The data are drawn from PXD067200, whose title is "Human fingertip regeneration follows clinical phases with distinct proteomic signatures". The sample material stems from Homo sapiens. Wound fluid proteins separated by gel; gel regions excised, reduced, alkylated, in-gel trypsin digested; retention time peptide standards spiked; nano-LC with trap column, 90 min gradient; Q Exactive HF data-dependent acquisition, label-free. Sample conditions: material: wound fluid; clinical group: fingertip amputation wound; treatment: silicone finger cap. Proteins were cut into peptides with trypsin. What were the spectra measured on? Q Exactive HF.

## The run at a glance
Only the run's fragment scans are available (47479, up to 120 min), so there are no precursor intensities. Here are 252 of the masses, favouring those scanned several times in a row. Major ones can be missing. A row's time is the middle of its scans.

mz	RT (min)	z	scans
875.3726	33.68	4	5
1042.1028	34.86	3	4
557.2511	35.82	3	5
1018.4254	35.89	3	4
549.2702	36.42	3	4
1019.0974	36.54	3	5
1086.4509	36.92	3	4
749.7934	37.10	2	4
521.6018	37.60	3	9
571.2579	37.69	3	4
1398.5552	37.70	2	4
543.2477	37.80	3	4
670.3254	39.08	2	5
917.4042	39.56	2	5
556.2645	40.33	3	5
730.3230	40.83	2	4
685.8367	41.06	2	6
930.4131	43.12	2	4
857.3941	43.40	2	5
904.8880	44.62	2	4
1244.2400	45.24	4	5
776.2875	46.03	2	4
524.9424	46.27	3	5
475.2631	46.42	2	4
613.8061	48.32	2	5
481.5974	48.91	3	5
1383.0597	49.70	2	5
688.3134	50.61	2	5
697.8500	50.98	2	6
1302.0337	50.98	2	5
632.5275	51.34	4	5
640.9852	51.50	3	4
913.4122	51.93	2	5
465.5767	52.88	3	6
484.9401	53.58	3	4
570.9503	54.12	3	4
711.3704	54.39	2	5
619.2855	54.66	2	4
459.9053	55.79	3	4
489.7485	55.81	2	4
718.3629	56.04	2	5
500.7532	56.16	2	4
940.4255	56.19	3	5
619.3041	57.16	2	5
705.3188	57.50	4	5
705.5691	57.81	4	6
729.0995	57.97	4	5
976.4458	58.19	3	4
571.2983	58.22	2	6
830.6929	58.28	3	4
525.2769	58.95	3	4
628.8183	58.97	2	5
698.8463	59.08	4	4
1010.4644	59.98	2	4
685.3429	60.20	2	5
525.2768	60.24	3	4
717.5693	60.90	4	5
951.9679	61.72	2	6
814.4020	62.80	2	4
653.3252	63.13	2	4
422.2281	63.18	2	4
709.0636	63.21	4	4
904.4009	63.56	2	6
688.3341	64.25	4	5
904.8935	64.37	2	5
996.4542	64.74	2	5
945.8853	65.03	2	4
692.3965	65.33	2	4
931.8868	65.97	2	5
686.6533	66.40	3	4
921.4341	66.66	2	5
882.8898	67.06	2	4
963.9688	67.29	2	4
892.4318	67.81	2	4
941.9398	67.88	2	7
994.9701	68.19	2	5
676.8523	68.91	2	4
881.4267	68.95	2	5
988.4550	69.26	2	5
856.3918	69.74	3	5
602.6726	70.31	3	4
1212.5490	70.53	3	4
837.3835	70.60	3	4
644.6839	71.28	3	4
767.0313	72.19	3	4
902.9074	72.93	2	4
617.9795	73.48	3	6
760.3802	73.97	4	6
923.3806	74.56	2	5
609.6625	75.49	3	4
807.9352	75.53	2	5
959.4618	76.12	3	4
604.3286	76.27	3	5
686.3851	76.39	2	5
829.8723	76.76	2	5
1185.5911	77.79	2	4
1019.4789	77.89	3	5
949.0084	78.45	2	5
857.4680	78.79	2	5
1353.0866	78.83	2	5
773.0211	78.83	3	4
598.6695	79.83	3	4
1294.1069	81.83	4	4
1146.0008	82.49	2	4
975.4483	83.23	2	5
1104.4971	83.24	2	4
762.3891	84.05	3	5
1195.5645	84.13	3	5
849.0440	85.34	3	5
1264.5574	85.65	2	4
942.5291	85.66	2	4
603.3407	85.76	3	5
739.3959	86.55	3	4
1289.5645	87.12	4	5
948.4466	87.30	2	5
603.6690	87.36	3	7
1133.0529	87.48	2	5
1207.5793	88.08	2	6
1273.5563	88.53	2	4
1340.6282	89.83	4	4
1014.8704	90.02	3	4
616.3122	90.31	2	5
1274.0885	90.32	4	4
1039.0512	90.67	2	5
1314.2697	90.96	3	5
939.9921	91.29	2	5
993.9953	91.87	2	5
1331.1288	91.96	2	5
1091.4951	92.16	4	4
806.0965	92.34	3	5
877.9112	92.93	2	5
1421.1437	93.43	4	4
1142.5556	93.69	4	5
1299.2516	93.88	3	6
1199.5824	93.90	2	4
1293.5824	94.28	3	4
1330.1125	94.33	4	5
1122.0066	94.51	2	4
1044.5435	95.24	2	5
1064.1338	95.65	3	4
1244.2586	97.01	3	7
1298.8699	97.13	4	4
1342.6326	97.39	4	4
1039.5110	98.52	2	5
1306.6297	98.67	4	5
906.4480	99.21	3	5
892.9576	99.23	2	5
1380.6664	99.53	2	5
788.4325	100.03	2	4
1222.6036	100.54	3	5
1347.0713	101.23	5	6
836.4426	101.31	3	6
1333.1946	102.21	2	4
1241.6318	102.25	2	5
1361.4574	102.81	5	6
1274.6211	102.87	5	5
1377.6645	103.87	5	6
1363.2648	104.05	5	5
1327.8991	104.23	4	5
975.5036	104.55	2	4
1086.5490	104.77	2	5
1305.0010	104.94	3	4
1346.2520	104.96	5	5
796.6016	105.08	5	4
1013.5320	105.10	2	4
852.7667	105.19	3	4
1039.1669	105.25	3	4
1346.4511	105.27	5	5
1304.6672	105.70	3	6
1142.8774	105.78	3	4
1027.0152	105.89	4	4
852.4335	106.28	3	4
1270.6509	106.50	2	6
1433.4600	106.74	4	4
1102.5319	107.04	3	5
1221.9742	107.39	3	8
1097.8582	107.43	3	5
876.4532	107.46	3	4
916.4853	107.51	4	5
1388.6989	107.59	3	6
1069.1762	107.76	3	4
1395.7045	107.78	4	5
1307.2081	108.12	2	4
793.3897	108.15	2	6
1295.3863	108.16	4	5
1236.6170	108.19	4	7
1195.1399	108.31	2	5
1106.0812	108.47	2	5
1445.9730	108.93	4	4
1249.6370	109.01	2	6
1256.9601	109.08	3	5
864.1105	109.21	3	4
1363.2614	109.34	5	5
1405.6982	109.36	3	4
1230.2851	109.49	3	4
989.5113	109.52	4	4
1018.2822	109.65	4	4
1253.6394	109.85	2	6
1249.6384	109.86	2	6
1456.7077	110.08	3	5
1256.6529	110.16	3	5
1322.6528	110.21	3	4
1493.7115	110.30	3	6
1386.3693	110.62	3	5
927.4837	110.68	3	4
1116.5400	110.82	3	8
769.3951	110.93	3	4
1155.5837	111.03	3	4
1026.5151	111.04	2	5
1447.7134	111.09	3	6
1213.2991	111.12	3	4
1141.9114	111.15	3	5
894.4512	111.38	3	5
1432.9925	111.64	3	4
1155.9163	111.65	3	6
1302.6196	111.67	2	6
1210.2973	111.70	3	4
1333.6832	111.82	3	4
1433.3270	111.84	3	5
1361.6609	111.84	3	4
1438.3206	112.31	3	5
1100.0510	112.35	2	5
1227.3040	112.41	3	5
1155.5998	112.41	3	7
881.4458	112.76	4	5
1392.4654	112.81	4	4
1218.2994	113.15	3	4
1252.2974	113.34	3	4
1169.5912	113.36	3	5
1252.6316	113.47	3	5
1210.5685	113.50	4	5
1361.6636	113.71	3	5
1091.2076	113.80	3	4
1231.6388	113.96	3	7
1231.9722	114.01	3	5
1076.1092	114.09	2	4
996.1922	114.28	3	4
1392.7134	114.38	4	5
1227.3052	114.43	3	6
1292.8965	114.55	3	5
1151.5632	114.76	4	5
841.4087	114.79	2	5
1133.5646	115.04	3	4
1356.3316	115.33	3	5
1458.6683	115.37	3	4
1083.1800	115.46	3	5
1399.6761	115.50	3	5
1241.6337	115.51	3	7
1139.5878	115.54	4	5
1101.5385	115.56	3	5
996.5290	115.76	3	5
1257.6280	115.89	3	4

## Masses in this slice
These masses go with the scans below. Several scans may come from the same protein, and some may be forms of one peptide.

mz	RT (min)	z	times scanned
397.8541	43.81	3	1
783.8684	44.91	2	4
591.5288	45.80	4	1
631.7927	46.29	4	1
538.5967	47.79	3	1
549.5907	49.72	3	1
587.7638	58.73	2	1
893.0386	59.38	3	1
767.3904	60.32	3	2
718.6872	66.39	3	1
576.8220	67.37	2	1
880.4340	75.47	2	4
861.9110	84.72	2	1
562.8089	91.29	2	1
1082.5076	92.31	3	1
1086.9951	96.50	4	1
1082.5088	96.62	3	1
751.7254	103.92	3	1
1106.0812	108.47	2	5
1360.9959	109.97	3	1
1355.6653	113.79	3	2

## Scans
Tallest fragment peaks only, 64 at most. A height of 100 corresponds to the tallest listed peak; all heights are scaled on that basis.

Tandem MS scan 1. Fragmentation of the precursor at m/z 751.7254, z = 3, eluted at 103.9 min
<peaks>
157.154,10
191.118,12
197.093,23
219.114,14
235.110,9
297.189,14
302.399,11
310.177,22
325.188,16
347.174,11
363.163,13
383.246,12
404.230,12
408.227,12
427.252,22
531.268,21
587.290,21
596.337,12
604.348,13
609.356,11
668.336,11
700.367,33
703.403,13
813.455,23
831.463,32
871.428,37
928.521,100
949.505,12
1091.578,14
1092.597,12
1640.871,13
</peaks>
Rank 1: [Acetyl]-ATLVC[Carbamidomethyl]LISDFYPGAVTVAWK [0.85]
Protein: Immunoglobulin lambda-1 light chain (P0DOX8) (or a close relative)
Labelled peaks:
197.093,b2-H2O
310.177,b3-H2O
325.188,internal PGAV
404.230,y3
427.252,b4
587.290,b5
604.348,y5
668.336,y12-H2O²⁺
700.367,b6
703.403,y6
813.455,b7
831.463,y8
928.521,y9
1091.578,y10

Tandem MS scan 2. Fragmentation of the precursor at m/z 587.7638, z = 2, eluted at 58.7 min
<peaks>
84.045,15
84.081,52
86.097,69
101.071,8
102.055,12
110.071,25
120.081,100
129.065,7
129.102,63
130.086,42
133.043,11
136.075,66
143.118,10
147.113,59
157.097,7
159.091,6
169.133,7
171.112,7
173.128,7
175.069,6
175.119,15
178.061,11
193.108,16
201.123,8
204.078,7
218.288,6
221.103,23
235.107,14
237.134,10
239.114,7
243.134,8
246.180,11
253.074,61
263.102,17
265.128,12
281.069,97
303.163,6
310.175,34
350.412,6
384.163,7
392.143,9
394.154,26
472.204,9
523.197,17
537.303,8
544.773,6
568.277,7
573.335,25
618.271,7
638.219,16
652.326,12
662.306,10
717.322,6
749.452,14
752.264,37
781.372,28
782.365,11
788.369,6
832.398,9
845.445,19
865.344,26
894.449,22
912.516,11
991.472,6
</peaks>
Rank 1: C[Pyro-carbamidomethyl]HLEDNLYK [0.75]
Protein: Integrin beta-2 (ITGB2, P05107), if the peptide is right
Labelled peaks:
84.045,immonium E-H2O
84.081,immonium K-NH3
86.097,immonium L/I
102.055,immonium E
110.071,immonium H
129.102,y1-H2O
130.086,y1-NH3
136.075,immonium Y
147.113,y1
243.134,internal LE
253.074,a2
281.069,b2
310.175,y2
394.154,b3
472.204,internal LEDN
523.197,b4
537.303,y4
638.219,b5
652.326,y5
752.264,b6
781.372,y6
865.344,b7
894.449,y7

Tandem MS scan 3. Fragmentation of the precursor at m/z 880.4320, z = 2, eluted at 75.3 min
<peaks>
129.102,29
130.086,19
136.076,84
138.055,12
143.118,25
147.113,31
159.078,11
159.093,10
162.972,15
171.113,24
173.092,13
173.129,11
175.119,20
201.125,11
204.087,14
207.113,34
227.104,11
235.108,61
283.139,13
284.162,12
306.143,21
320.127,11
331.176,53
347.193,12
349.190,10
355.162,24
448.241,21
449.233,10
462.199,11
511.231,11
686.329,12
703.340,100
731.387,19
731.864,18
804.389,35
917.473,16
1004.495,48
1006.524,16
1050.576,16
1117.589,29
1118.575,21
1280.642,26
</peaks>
Rank 1: YAASSYLSLTPEQW[Oxidation]K [0.75]
Protein: Immunoglobulin lambda-1 light chain (P0DOX8) (or a close relative), if the peptide is right
Labelled peaks:
129.102,y1-H2O
130.086,y1-NH3
136.076,immonium Y
147.113,y1
159.078,internal AS
159.093,immonium W
173.129,internal LS-CO
201.125,internal LS
207.113,a2
227.104,internal PE
235.108,b2
306.143,b3
331.176,y2-H2O
349.190,y2
355.162,internal PEQ
462.199,b5-H2O
703.340,y5
804.389,y6
917.473,y7
1004.495,y8
1117.589,y9
1280.642,y10

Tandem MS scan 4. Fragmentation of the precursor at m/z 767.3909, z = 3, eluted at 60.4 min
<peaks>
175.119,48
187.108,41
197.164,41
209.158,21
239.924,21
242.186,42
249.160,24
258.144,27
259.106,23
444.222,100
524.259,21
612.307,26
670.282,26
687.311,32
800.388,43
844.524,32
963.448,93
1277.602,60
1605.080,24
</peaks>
Rank 1: KLISVDTEHSNIYLQN[Deamidated]GPDR [0.90]
Protein: Ceruloplasmin (CP, P00450)
Labelled peaks:
175.119,y1
187.108,internal SV
242.186,b2
444.222,y4
670.282,y6-NH3
687.311,y6
800.388,y7
963.448,y8
1277.602,y11

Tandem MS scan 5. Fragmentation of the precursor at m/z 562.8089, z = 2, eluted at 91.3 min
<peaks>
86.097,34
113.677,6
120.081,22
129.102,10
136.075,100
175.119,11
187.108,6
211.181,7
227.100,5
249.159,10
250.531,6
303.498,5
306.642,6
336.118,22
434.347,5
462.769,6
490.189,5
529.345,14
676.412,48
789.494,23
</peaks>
Rank 1: DGYLFQLLR [0.99]
Protein: Histidine-rich glycoprotein (HRG, P04196)
Labelled peaks:
86.097,immonium L/I
120.081,immonium F
136.075,immonium Y
175.119,y1
336.118,b3
529.345,y4
676.412,y5
789.494,y6

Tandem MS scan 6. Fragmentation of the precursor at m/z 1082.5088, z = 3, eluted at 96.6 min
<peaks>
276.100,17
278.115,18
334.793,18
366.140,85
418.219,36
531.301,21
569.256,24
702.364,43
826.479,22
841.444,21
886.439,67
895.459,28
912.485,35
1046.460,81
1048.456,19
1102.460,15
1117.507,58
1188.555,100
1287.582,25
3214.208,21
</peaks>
Rank 1: QLISGNLDAPEGGLDAMM[Oxidation]QVAAC[Carbamidomethyl]PEEIGWR picked at isotope +1 [0.55] / QLISGNLDAPEGGLDAM[Oxidation]MQVAAC[Carbamidomethyl]PEEIGWR picked at isotope +1 [0.35]
Protein: Integrin beta-2 (ITGB2, P05107)
Labelled peaks (top candidate):
276.100,internal M[Oxidation]Q
418.219,y3
531.301,y4
569.256,internal PEGGLD
841.444,b8
886.439,y7
895.459,b9-NH3
912.485,b9
1046.460,y8
1117.507,y9
1188.555,y10

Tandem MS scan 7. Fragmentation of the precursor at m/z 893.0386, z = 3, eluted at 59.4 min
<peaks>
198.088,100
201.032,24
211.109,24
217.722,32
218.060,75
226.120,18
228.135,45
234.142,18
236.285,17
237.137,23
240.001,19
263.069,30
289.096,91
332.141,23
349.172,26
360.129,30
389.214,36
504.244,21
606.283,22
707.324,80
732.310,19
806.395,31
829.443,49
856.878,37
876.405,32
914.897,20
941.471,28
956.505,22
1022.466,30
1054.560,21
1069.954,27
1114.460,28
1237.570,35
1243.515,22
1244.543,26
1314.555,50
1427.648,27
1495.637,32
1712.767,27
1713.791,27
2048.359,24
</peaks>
Rank 1: GC[Carbamidomethyl]AADDIM[Oxidation]DPTSLAETQEDHN[Deamidated]GGQK [0.90]
Protein: Integrin beta-2 (ITGB2, P05107)
Labelled peaks:
218.060,b2
289.096,b3
360.129,b4
389.214,y4
504.244,y5
856.878,y16²⁺
1114.460,y10
1243.515,y11
1314.555,y12
1427.648,y13
1712.767,y16

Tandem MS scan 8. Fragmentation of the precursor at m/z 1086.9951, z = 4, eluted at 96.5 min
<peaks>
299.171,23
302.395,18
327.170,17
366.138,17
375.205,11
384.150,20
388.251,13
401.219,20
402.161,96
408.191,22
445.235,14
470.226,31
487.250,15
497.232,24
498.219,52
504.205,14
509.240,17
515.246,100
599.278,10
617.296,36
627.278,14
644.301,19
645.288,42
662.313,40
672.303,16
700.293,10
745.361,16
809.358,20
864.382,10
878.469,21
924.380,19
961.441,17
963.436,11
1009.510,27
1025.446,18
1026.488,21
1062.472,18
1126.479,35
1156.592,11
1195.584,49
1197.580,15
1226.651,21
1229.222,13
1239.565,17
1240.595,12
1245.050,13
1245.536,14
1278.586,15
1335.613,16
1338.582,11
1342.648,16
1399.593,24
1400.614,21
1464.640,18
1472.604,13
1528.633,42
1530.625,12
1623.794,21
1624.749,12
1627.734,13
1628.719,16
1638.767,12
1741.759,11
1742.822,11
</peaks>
Rank 1: DTANLFPQTSLTLHMWPDTEGTFNVEC[Carbamidomethyl]LTTDHYTGGM[Oxidation]K [0.90]
Protein: Ceruloplasmin (CP, P00450)
Labelled peaks:
299.171,internal ANL
375.205,internal NLF
384.150,b4-H2O
402.161,b4
408.191,y4
487.250,a5
497.232,b5-H2O
498.219,b5-NH3
509.240,y5
515.246,b5
644.301,b6-H2O
645.288,b6-NH3
662.313,b6
672.303,y6
700.293,y12²⁺
745.361,y7-CH4SO
809.358,y7
924.380,y8
961.441,y9-CH4SO
1025.446,y9
1026.488,b18-NH3²⁺
1126.479,y10
1239.565,y11
1245.050,y22²⁺
1399.593,y12
1464.640,y13-CH4SO
1528.633,y13
1627.734,y14
1741.759,y15

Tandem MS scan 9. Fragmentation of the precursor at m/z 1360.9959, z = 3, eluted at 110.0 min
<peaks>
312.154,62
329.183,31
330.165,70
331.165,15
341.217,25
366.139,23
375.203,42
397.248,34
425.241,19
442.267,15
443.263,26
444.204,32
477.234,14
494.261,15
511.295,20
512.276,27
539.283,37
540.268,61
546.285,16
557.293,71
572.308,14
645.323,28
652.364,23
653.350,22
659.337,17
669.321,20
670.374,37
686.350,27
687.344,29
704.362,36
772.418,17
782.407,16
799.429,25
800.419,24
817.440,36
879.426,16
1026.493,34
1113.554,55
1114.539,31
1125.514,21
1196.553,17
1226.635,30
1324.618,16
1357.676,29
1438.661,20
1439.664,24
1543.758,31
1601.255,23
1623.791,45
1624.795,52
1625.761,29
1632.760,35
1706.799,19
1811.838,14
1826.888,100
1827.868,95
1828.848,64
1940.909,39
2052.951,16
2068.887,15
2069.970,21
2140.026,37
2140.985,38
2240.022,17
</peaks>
Rank 1: IDTINLFPATLFDAYM[Oxidation]VAQNPGEWMLSC[Carbamidomethyl]QNLNHLK [0.90]
Protein: Ceruloplasmin (CP, P00450)
Labelled peaks:
312.154,b3-H2O
329.183,internal TIN
330.165,b3
341.217,internal INL
375.203,internal NLF
397.248,y3
425.241,b4-H2O
442.267,internal TINL
477.234,internal TLFD
511.295,y4
539.283,b5-H2O
540.268,b5-NH3
557.293,b5
645.323,internal PATLFD
652.364,b6-H2O
653.350,b6-NH3
670.374,b6
799.429,b7-H2O
800.419,b7-NH3
817.440,b7
1026.493,y17-NH3²⁺
1113.554,y9
1226.635,y10
1357.676,y11
1543.758,y12
1623.791,y28-H2O²⁺
1632.760,y28²⁺
1826.888,y15
1940.909,y16
2140.026,y18

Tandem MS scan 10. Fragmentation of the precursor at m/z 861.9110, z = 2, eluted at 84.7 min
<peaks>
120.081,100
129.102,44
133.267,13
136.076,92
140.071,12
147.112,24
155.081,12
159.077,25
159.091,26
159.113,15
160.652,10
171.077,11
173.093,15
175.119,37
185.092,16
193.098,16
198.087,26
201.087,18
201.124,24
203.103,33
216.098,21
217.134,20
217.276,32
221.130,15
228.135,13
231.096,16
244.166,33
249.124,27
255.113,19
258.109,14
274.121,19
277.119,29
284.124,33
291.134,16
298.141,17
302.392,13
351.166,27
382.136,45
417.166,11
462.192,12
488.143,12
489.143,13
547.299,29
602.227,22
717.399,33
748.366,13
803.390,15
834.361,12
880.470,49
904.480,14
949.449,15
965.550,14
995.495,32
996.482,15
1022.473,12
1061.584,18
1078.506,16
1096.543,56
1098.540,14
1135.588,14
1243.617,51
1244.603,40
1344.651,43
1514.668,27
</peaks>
Rank 1: ASGYTFTS[Formyl]YGISWVR [0.90]
Protein: Immunoglobulin heavy variable 1-18 (IGHV1-18, A0A0C4DH31)
Labelled peaks:
120.081,immonium F
136.076,immonium Y
159.077,b2
159.091,immonium W
175.119,y1
198.087,b3-H2O
216.098,b3
547.299,y4
717.399,y6
880.470,y7
995.495,y8
1096.543,y9
1243.617,y10
1344.651,y11

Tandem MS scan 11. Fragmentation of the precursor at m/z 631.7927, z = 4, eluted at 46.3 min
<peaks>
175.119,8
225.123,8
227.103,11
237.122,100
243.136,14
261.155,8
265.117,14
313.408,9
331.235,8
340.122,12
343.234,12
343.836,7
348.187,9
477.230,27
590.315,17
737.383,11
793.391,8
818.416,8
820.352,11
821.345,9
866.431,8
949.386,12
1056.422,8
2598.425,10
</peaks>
Rank 1: TYSDHPEKVNKDDEEFIESNK [0.90]
Protein: Ceruloplasmin (CP, P00450)
Labelled peaks:
225.123,internal IE-H2O
227.103,internal PE
237.122,a2
243.136,internal IE
261.155,y2
265.117,b2
340.122,internal SDH
348.187,y3
477.230,y4
590.315,y5
737.383,y6
821.345,b14-NH3²⁺
866.431,y7

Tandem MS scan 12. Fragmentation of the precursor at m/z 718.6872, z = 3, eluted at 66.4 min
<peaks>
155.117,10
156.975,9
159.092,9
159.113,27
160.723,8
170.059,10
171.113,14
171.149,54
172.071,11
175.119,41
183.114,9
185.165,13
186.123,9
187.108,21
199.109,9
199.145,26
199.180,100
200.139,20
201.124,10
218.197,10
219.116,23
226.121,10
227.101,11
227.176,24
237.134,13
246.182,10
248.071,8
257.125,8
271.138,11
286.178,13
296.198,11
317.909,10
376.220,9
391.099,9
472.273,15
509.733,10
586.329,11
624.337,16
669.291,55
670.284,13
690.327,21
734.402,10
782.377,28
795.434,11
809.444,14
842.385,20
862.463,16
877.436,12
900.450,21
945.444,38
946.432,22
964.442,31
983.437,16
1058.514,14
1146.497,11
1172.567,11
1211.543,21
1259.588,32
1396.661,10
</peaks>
Rank 1: LISVDTEHSNIYLQN[Ammonia-loss]GPDR [0.55] / LISVDTEHSNIYLQ[Ammonia-loss]NGPDR [0.20]
Protein: Ceruloplasmin (CP, P00450), if the peptide is right
Labelled peaks (top candidate):
159.113,internal SV-CO
175.119,y1
183.114,internal IS-H2O
187.108,internal SV
199.180,a2
201.124,internal IS
227.176,b2
296.198,b3-H2O
669.291,y6
690.327,y12-NH3²⁺
782.377,y7
877.436,b8-H2O
945.444,y8
964.442,y17²⁺
1058.514,y9
1172.567,y10
1259.588,y11
1396.661,y12

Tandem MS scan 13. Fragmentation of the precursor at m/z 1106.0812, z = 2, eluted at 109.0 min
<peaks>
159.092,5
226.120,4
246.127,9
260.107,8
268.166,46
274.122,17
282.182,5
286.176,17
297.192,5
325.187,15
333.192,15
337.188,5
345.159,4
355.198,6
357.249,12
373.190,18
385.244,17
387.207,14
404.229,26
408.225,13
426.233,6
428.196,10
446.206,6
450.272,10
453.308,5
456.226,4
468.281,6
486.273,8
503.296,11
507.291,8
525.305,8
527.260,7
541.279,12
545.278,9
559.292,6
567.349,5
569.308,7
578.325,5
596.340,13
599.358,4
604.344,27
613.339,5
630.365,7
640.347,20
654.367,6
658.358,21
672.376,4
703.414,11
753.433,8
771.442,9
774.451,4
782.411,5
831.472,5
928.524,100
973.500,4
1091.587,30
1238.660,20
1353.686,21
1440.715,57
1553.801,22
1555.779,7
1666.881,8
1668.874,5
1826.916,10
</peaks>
Relative to scan 1, the neutral mass is about 42.01 Da lighter. The peaks in common include that scan's y3, y5, y6, y8, y9 and y10. Moved by the same mass: that scan's b4 to 385.244, b5 to 545.278, b6 to 658.358, b7 to 771.442.
Rank 1: ATLVC[Carbamidomethyl]LISDFYPGAVTVAWK [0.99]
Protein: Immunoglobulin lambda-1 light chain (P0DOX8) (or a close relative)
Labelled peaks:
159.092,immonium W
226.120,internal PGA
246.127,internal C[Carbamidomethyl]L-CO
260.107,internal VC[Carbamidomethyl]
268.166,b3-H2O
274.122,internal C[Carbamidomethyl]L
286.176,b3
325.187,internal PGAV
333.192,y2
357.249,a4
373.190,internal LVC[Carbamidomethyl]
385.244,b4
387.207,y3-NH3
404.229,y3
426.233,internal PGAVT
486.273,y4-NH3
503.296,y4
525.305,internal PGAVTV
527.260,b5-H2O
545.278,b5
604.344,y5
630.365,a6
640.347,b6-H2O
658.358,b6
703.414,y6
753.433,b7-H2O
771.442,b7
774.451,y7
831.472,y8
928.524,y9
973.500,b9
1091.587,y10
1238.660,y11
1353.686,y12
1440.715,y13
1553.801,y14
1666.881,y15
1826.916,y16

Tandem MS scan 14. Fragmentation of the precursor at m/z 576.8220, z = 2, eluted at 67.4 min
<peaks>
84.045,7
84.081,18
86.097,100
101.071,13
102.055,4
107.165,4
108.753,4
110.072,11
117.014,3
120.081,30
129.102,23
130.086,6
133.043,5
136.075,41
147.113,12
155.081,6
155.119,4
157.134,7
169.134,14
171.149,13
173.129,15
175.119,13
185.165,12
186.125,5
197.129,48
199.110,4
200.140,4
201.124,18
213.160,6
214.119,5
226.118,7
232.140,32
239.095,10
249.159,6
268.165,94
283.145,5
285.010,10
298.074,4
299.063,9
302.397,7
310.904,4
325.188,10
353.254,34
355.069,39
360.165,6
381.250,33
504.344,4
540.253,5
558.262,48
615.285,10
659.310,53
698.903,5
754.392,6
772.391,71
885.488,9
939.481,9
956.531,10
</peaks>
Rank 1: [Delta:H(2)C(2)]-LGAILTPNDGR [0.85]
Protein: Integrin beta-2 (ITGB2, P05107)
Labelled peaks:
86.097,immonium L/I
169.134,a2
175.119,y1
197.129,b2
199.110,internal TP
232.140,y2
268.165,b3
353.254,a4
381.250,b4
540.253,y5-H2O
558.262,y5
659.310,y6
754.392,y7-H2O
772.391,y7
885.488,y8
939.481,y9-NH3
956.531,y9

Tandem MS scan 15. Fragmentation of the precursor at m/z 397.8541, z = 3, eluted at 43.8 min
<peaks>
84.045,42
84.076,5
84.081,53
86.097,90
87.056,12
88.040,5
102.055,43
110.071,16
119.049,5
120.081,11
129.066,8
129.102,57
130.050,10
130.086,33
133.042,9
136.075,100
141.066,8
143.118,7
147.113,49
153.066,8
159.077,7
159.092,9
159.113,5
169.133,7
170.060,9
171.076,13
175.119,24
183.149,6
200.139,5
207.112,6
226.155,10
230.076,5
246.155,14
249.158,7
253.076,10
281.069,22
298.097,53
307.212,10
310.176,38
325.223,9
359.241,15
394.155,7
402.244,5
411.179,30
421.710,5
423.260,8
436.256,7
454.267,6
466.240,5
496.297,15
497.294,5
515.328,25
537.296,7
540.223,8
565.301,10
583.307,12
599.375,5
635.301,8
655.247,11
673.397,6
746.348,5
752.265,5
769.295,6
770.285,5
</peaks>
Rank 1: C[Carbamidomethyl]HLEDNLYK [0.99]
Protein: Integrin beta-2 (ITGB2, P05107)
Labelled peaks:
84.045,immonium E-H2O
84.081,immonium K-NH3
86.097,immonium L/I
87.056,immonium N
88.040,immonium D
102.055,immonium E
110.071,immonium H
129.102,y1-H2O
130.086,y1-NH3
133.042,a1
136.075,immonium Y
147.113,y1
230.076,internal DN
298.097,b2
310.176,y2
411.179,b3
423.260,y3
540.223,b4
635.301,y5-NH3
655.247,b5
752.265,b6-NH3
769.295,b6
Likely also present: KPVEEYANC[Carbamidomethyl]HLAR/4 at m/z 397.45, with y1 175.119, b2 226.155, y2 246.155, b3 325.223, y3 359.241, b4 454.267, y4 496.297, b5 583.307

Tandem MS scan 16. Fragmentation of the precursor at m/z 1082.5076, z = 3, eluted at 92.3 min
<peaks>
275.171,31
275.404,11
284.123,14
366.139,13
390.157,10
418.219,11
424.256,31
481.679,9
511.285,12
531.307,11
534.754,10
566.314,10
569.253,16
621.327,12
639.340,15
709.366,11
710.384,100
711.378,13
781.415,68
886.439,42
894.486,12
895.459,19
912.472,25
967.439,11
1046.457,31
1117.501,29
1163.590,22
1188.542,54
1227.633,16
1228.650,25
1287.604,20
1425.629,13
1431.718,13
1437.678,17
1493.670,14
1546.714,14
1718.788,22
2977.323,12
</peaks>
Rank 1: QLISGNLDAPEGGLDAM[Oxidation]MQVAAC[Carbamidomethyl]PEEIGWR picked at isotope +1 [0.80] / QLISGNLDAPEGGLDAMM[Oxidation]QVAAC[Carbamidomethyl]PEEIGWR picked at isotope +1 [0.05]
Protein: Integrin beta-2 (ITGB2, P05107)
Labelled peaks (top candidate):
284.123,internal DAP
418.219,y3
424.256,b4-H2O
531.307,y4
569.253,internal PEGGLD
886.439,y7
895.459,b9-NH3
912.472,b9
1046.457,y8
1117.501,y9
1188.542,y10
1287.604,y11
1493.670,y28-NH3²⁺
1546.714,y13

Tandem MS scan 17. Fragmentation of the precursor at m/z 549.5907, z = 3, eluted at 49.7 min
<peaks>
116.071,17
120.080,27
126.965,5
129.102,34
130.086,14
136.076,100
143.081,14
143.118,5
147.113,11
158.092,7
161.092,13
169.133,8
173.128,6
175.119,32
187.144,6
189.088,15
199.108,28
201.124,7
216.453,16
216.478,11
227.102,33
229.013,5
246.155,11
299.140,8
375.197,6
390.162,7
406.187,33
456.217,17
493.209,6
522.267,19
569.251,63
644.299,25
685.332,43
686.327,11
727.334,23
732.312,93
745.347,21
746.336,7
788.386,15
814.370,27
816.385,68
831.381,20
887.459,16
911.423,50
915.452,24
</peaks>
Rank 1: [Carbamidomethyl]-LRSDDTAVYYC[Carbamidomethyl]AR [0.30] / LRSDD[Carbamidomethyl]TAVYYC[Carbamidomethyl]AR [0.20] / LRSD[Carbamidomethyl]DTAVYYC[Carbamidomethyl]AR [0.20]
Protein: Immunoglobulin heavy variable 1-18 (IGHV1-18, A0A0C4DH31) (or a close relative), if the peptide is right
Labelled peaks (top candidate):
136.076,immonium Y
143.118,a1
158.092,y1-NH3
175.119,y1
246.155,y2
406.187,y3
569.251,y4
644.299,b5
727.334,b6-H2O
732.312,y5
745.347,b6
788.386,a7
816.385,b7
831.381,y6
887.459,a8
915.452,b8

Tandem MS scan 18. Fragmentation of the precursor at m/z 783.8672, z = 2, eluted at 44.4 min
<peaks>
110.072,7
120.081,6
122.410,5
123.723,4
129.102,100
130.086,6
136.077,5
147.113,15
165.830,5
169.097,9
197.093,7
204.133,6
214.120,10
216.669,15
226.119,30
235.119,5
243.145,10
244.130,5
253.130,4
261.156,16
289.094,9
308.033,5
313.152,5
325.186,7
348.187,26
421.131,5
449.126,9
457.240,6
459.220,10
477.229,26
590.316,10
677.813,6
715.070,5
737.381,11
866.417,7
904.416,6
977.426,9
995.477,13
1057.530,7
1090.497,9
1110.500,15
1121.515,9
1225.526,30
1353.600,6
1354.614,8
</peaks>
Compared with scan 11, this peptide measures about 957.42 Da lighter. Shared peaks include that scan's y2, y3, y4, y5, y6 and y7.
Rank 1: VNKDDEEFIESNK [0.99]
Protein: Ceruloplasmin (CP, P00450)
Labelled peaks:
120.081,immonium F
129.102,y1-H2O
130.086,y1-NH3
147.113,y1
197.093,b2-NH3
214.120,b2
243.145,y2-H2O
244.130,y2-NH3
261.156,y2
325.186,b3-NH3
348.187,y3
457.240,b4
459.220,y4-H2O
477.229,y4
590.316,y5
737.381,y6
866.417,y7
977.426,b8
995.477,y8
1090.497,b9
1110.500,y9
1225.526,y10
1353.600,y11
1354.614,y11 iso1

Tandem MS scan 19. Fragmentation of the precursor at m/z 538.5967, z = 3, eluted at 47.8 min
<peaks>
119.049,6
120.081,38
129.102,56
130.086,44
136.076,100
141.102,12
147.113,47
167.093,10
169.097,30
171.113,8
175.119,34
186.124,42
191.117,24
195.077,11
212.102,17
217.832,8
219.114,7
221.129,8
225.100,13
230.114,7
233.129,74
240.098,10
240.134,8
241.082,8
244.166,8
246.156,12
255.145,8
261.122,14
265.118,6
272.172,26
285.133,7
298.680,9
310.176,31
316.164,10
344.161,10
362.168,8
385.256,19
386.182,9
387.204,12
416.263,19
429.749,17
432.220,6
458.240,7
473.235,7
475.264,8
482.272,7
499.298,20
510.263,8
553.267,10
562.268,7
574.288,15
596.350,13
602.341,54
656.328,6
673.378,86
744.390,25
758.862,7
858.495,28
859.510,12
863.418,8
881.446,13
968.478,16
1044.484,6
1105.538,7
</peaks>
Rank 1: PYTFHSHGITYYK [0.99]
Protein: Ceruloplasmin (CP, P00450)
Labelled peaks:
120.081,immonium F
129.102,y1-H2O
130.086,y1-NH3
136.076,immonium Y
147.113,y1
233.129,a2
261.122,b2
310.176,y2
344.161,b3-H2O
362.168,b3
386.182,internal TFH
432.220,y7-H2O²⁺
473.235,y3
553.267,y9²⁺
562.268,b10-H2O²⁺
574.288,y4
744.390,y6
758.862,y12²⁺
881.446,y7
968.478,y8
1105.538,y9

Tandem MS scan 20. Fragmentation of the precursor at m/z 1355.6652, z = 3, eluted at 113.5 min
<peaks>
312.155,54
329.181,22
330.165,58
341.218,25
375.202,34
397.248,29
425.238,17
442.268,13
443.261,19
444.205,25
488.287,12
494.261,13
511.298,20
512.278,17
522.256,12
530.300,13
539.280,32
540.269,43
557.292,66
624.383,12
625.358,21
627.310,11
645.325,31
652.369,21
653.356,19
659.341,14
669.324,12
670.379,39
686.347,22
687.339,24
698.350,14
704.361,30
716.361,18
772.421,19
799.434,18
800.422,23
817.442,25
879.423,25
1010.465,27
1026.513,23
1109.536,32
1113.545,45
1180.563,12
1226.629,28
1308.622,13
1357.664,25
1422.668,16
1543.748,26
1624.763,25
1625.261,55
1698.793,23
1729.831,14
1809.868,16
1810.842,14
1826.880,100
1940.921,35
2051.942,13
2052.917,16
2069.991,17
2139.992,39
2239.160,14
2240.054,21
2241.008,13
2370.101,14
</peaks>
Relative to scan 9, this peptide measures about 15.99 Da lighter. Recurring here: that scan's b7, y4, y9, y10, y11, y12, y16 and y18. Shifted by that mass, divided by the ion's charge: scan 9's y28²⁺ to 1624.763.
Rank 1: IDTINLFPATLFDAYMVAQNPGEWMLSC[Carbamidomethyl]QNLNHLK [0.99]
Protein: Ceruloplasmin (CP, P00450)
Labelled peaks:
312.155,b3-H2O
329.181,internal TIN
330.165,b3
341.218,internal INL
375.202,internal NLF
425.238,b4-H2O
442.268,internal TINL
444.205,internal DTIN
488.287,internal INLF
511.298,y4
530.300,internal PATLF
539.280,b5-H2O
540.269,b5-NH3
557.292,b5
624.383,y5
645.325,internal PATLFD
652.369,b6-H2O
653.356,b6-NH3
670.379,b6
799.434,b7-H2O
800.422,b7-NH3
817.442,b7
1026.513,y8
1113.545,y9
1226.629,y10
1357.664,y11
1543.748,y12
1624.763,y28²⁺
1625.261,y28²⁺ iso1
1729.831,y14
1809.868,b16-NH3
1826.880,b16
1940.921,y16
2051.942,y17-NH3
2139.992,y18
2370.101,y20

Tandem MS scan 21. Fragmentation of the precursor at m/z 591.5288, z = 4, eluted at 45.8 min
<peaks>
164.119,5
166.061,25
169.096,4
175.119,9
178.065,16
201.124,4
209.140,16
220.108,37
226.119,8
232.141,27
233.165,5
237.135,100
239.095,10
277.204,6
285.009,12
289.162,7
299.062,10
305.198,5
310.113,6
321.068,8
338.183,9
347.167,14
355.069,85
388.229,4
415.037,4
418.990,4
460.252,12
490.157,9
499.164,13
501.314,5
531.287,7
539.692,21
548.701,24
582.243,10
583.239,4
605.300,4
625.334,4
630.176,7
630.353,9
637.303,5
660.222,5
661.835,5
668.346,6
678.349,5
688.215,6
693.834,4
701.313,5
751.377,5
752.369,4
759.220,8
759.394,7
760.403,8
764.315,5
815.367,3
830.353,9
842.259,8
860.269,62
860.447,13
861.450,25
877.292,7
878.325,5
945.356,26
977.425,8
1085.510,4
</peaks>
Rank 1: VNKDDEEFIESNKM[Oxidation]HAIN[Deamidated]GR [0.90]
Protein: Ceruloplasmin (CP, P00450)
Labelled peaks:
175.119,y1
232.141,y2
347.167,y3
460.252,y4
531.287,y5
605.300,y11-CH4SO²⁺
637.303,y11²⁺
668.346,y6
693.834,y12²⁺
701.313,b6
830.353,b7
977.425,b8

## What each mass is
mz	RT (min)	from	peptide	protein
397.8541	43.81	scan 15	C[Carbamidomethyl]HLEDNLYK	ITGB2
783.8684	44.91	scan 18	VNKDDEEFIESNK	CP
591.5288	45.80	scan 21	VNKDDEEFIESNKM[Oxidation]HAIN[Deamidated]GR	CP
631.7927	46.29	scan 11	TYSDHPEKVNKDDEEFIESNK	CP
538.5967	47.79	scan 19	PYTFHSHGITYYK	CP
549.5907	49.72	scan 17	[Carbamidomethyl]-LRSDDTAVYYC[Carbamidomethyl]AR (only a guess)	IGHV1-18 (or a close relative), if the peptide is right
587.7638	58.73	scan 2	C[Pyro-carbamidomethyl]HLEDNLYK (uncertain)	ITGB2, if the peptide is right
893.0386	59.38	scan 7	GC[Carbamidomethyl]AADDIM[Oxidation]DPTSLAETQEDHN[Deamidated]GGQK	ITGB2
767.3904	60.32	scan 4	KLISVDTEHSNIYLQN[Deamidated]GPDR	CP
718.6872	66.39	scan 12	LISVDTEHSNIYLQN[Ammonia-loss]GPDR (uncertain)	CP, if the peptide is right
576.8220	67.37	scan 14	[Delta:H(2)C(2)]-LGAILTPNDGR	ITGB2
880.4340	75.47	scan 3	YAASSYLSLTPEQW[Oxidation]K (uncertain)	Immunoglobulin lambda-1 light chain (P0DOX8) (or a close relative), if the peptide is right
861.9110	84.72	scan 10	ASGYTFTS[Formyl]YGISWVR	IGHV1-18
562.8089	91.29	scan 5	DGYLFQLLR	HRG
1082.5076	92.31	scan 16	QLISGNLDAPEGGLDAM[Oxidation]MQVAAC[Carbamidomethyl]PEEIGWR picked at isotope +1 (site uncertain)	ITGB2
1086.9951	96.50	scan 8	DTANLFPQTSLTLHMWPDTEGTFNVEC[Carbamidomethyl]LTTDHYTGGM[Oxidation]K	CP
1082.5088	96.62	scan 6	QLISGNLDAPEGGLDAMM[Oxidation]QVAAC[Carbamidomethyl]PEEIGWR picked at isotope +1 (site uncertain)	ITGB2
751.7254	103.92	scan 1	[Acetyl]-ATLVC[Carbamidomethyl]LISDFYPGAVTVAWK	Immunoglobulin lambda-1 light chain (P0DOX8) (or a close relative)
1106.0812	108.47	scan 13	ATLVC[Carbamidomethyl]LISDFYPGAVTVAWK	Immunoglobulin lambda-1 light chain (P0DOX8) (or a close relative)
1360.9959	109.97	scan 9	IDTINLFPATLFDAYM[Oxidation]VAQNPGEWMLSC[Carbamidomethyl]QNLNHLK	CP
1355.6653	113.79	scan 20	IDTINLFPATLFDAYMVAQNPGEWMLSC[Carbamidomethyl]QNLNHLK	CP

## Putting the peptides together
- Scans 4, 8, 9, 11, 18, 19, 20 and 21: 7 peptides of Ceruloplasmin (CP, P00450). These scans cover residues 43-62, 116-128, 311-345, 673-710 and 937-964 of its 1065 residues. Scan 12 may belong here too.
- Scans 6, 7, 14, 15 and 16: 4 peptides of Integrin beta-2 (ITGB2, P05107). These scans cover residues 72-96, 224-253 and 275-294 of its 769 residues. Scan 2 may belong here too.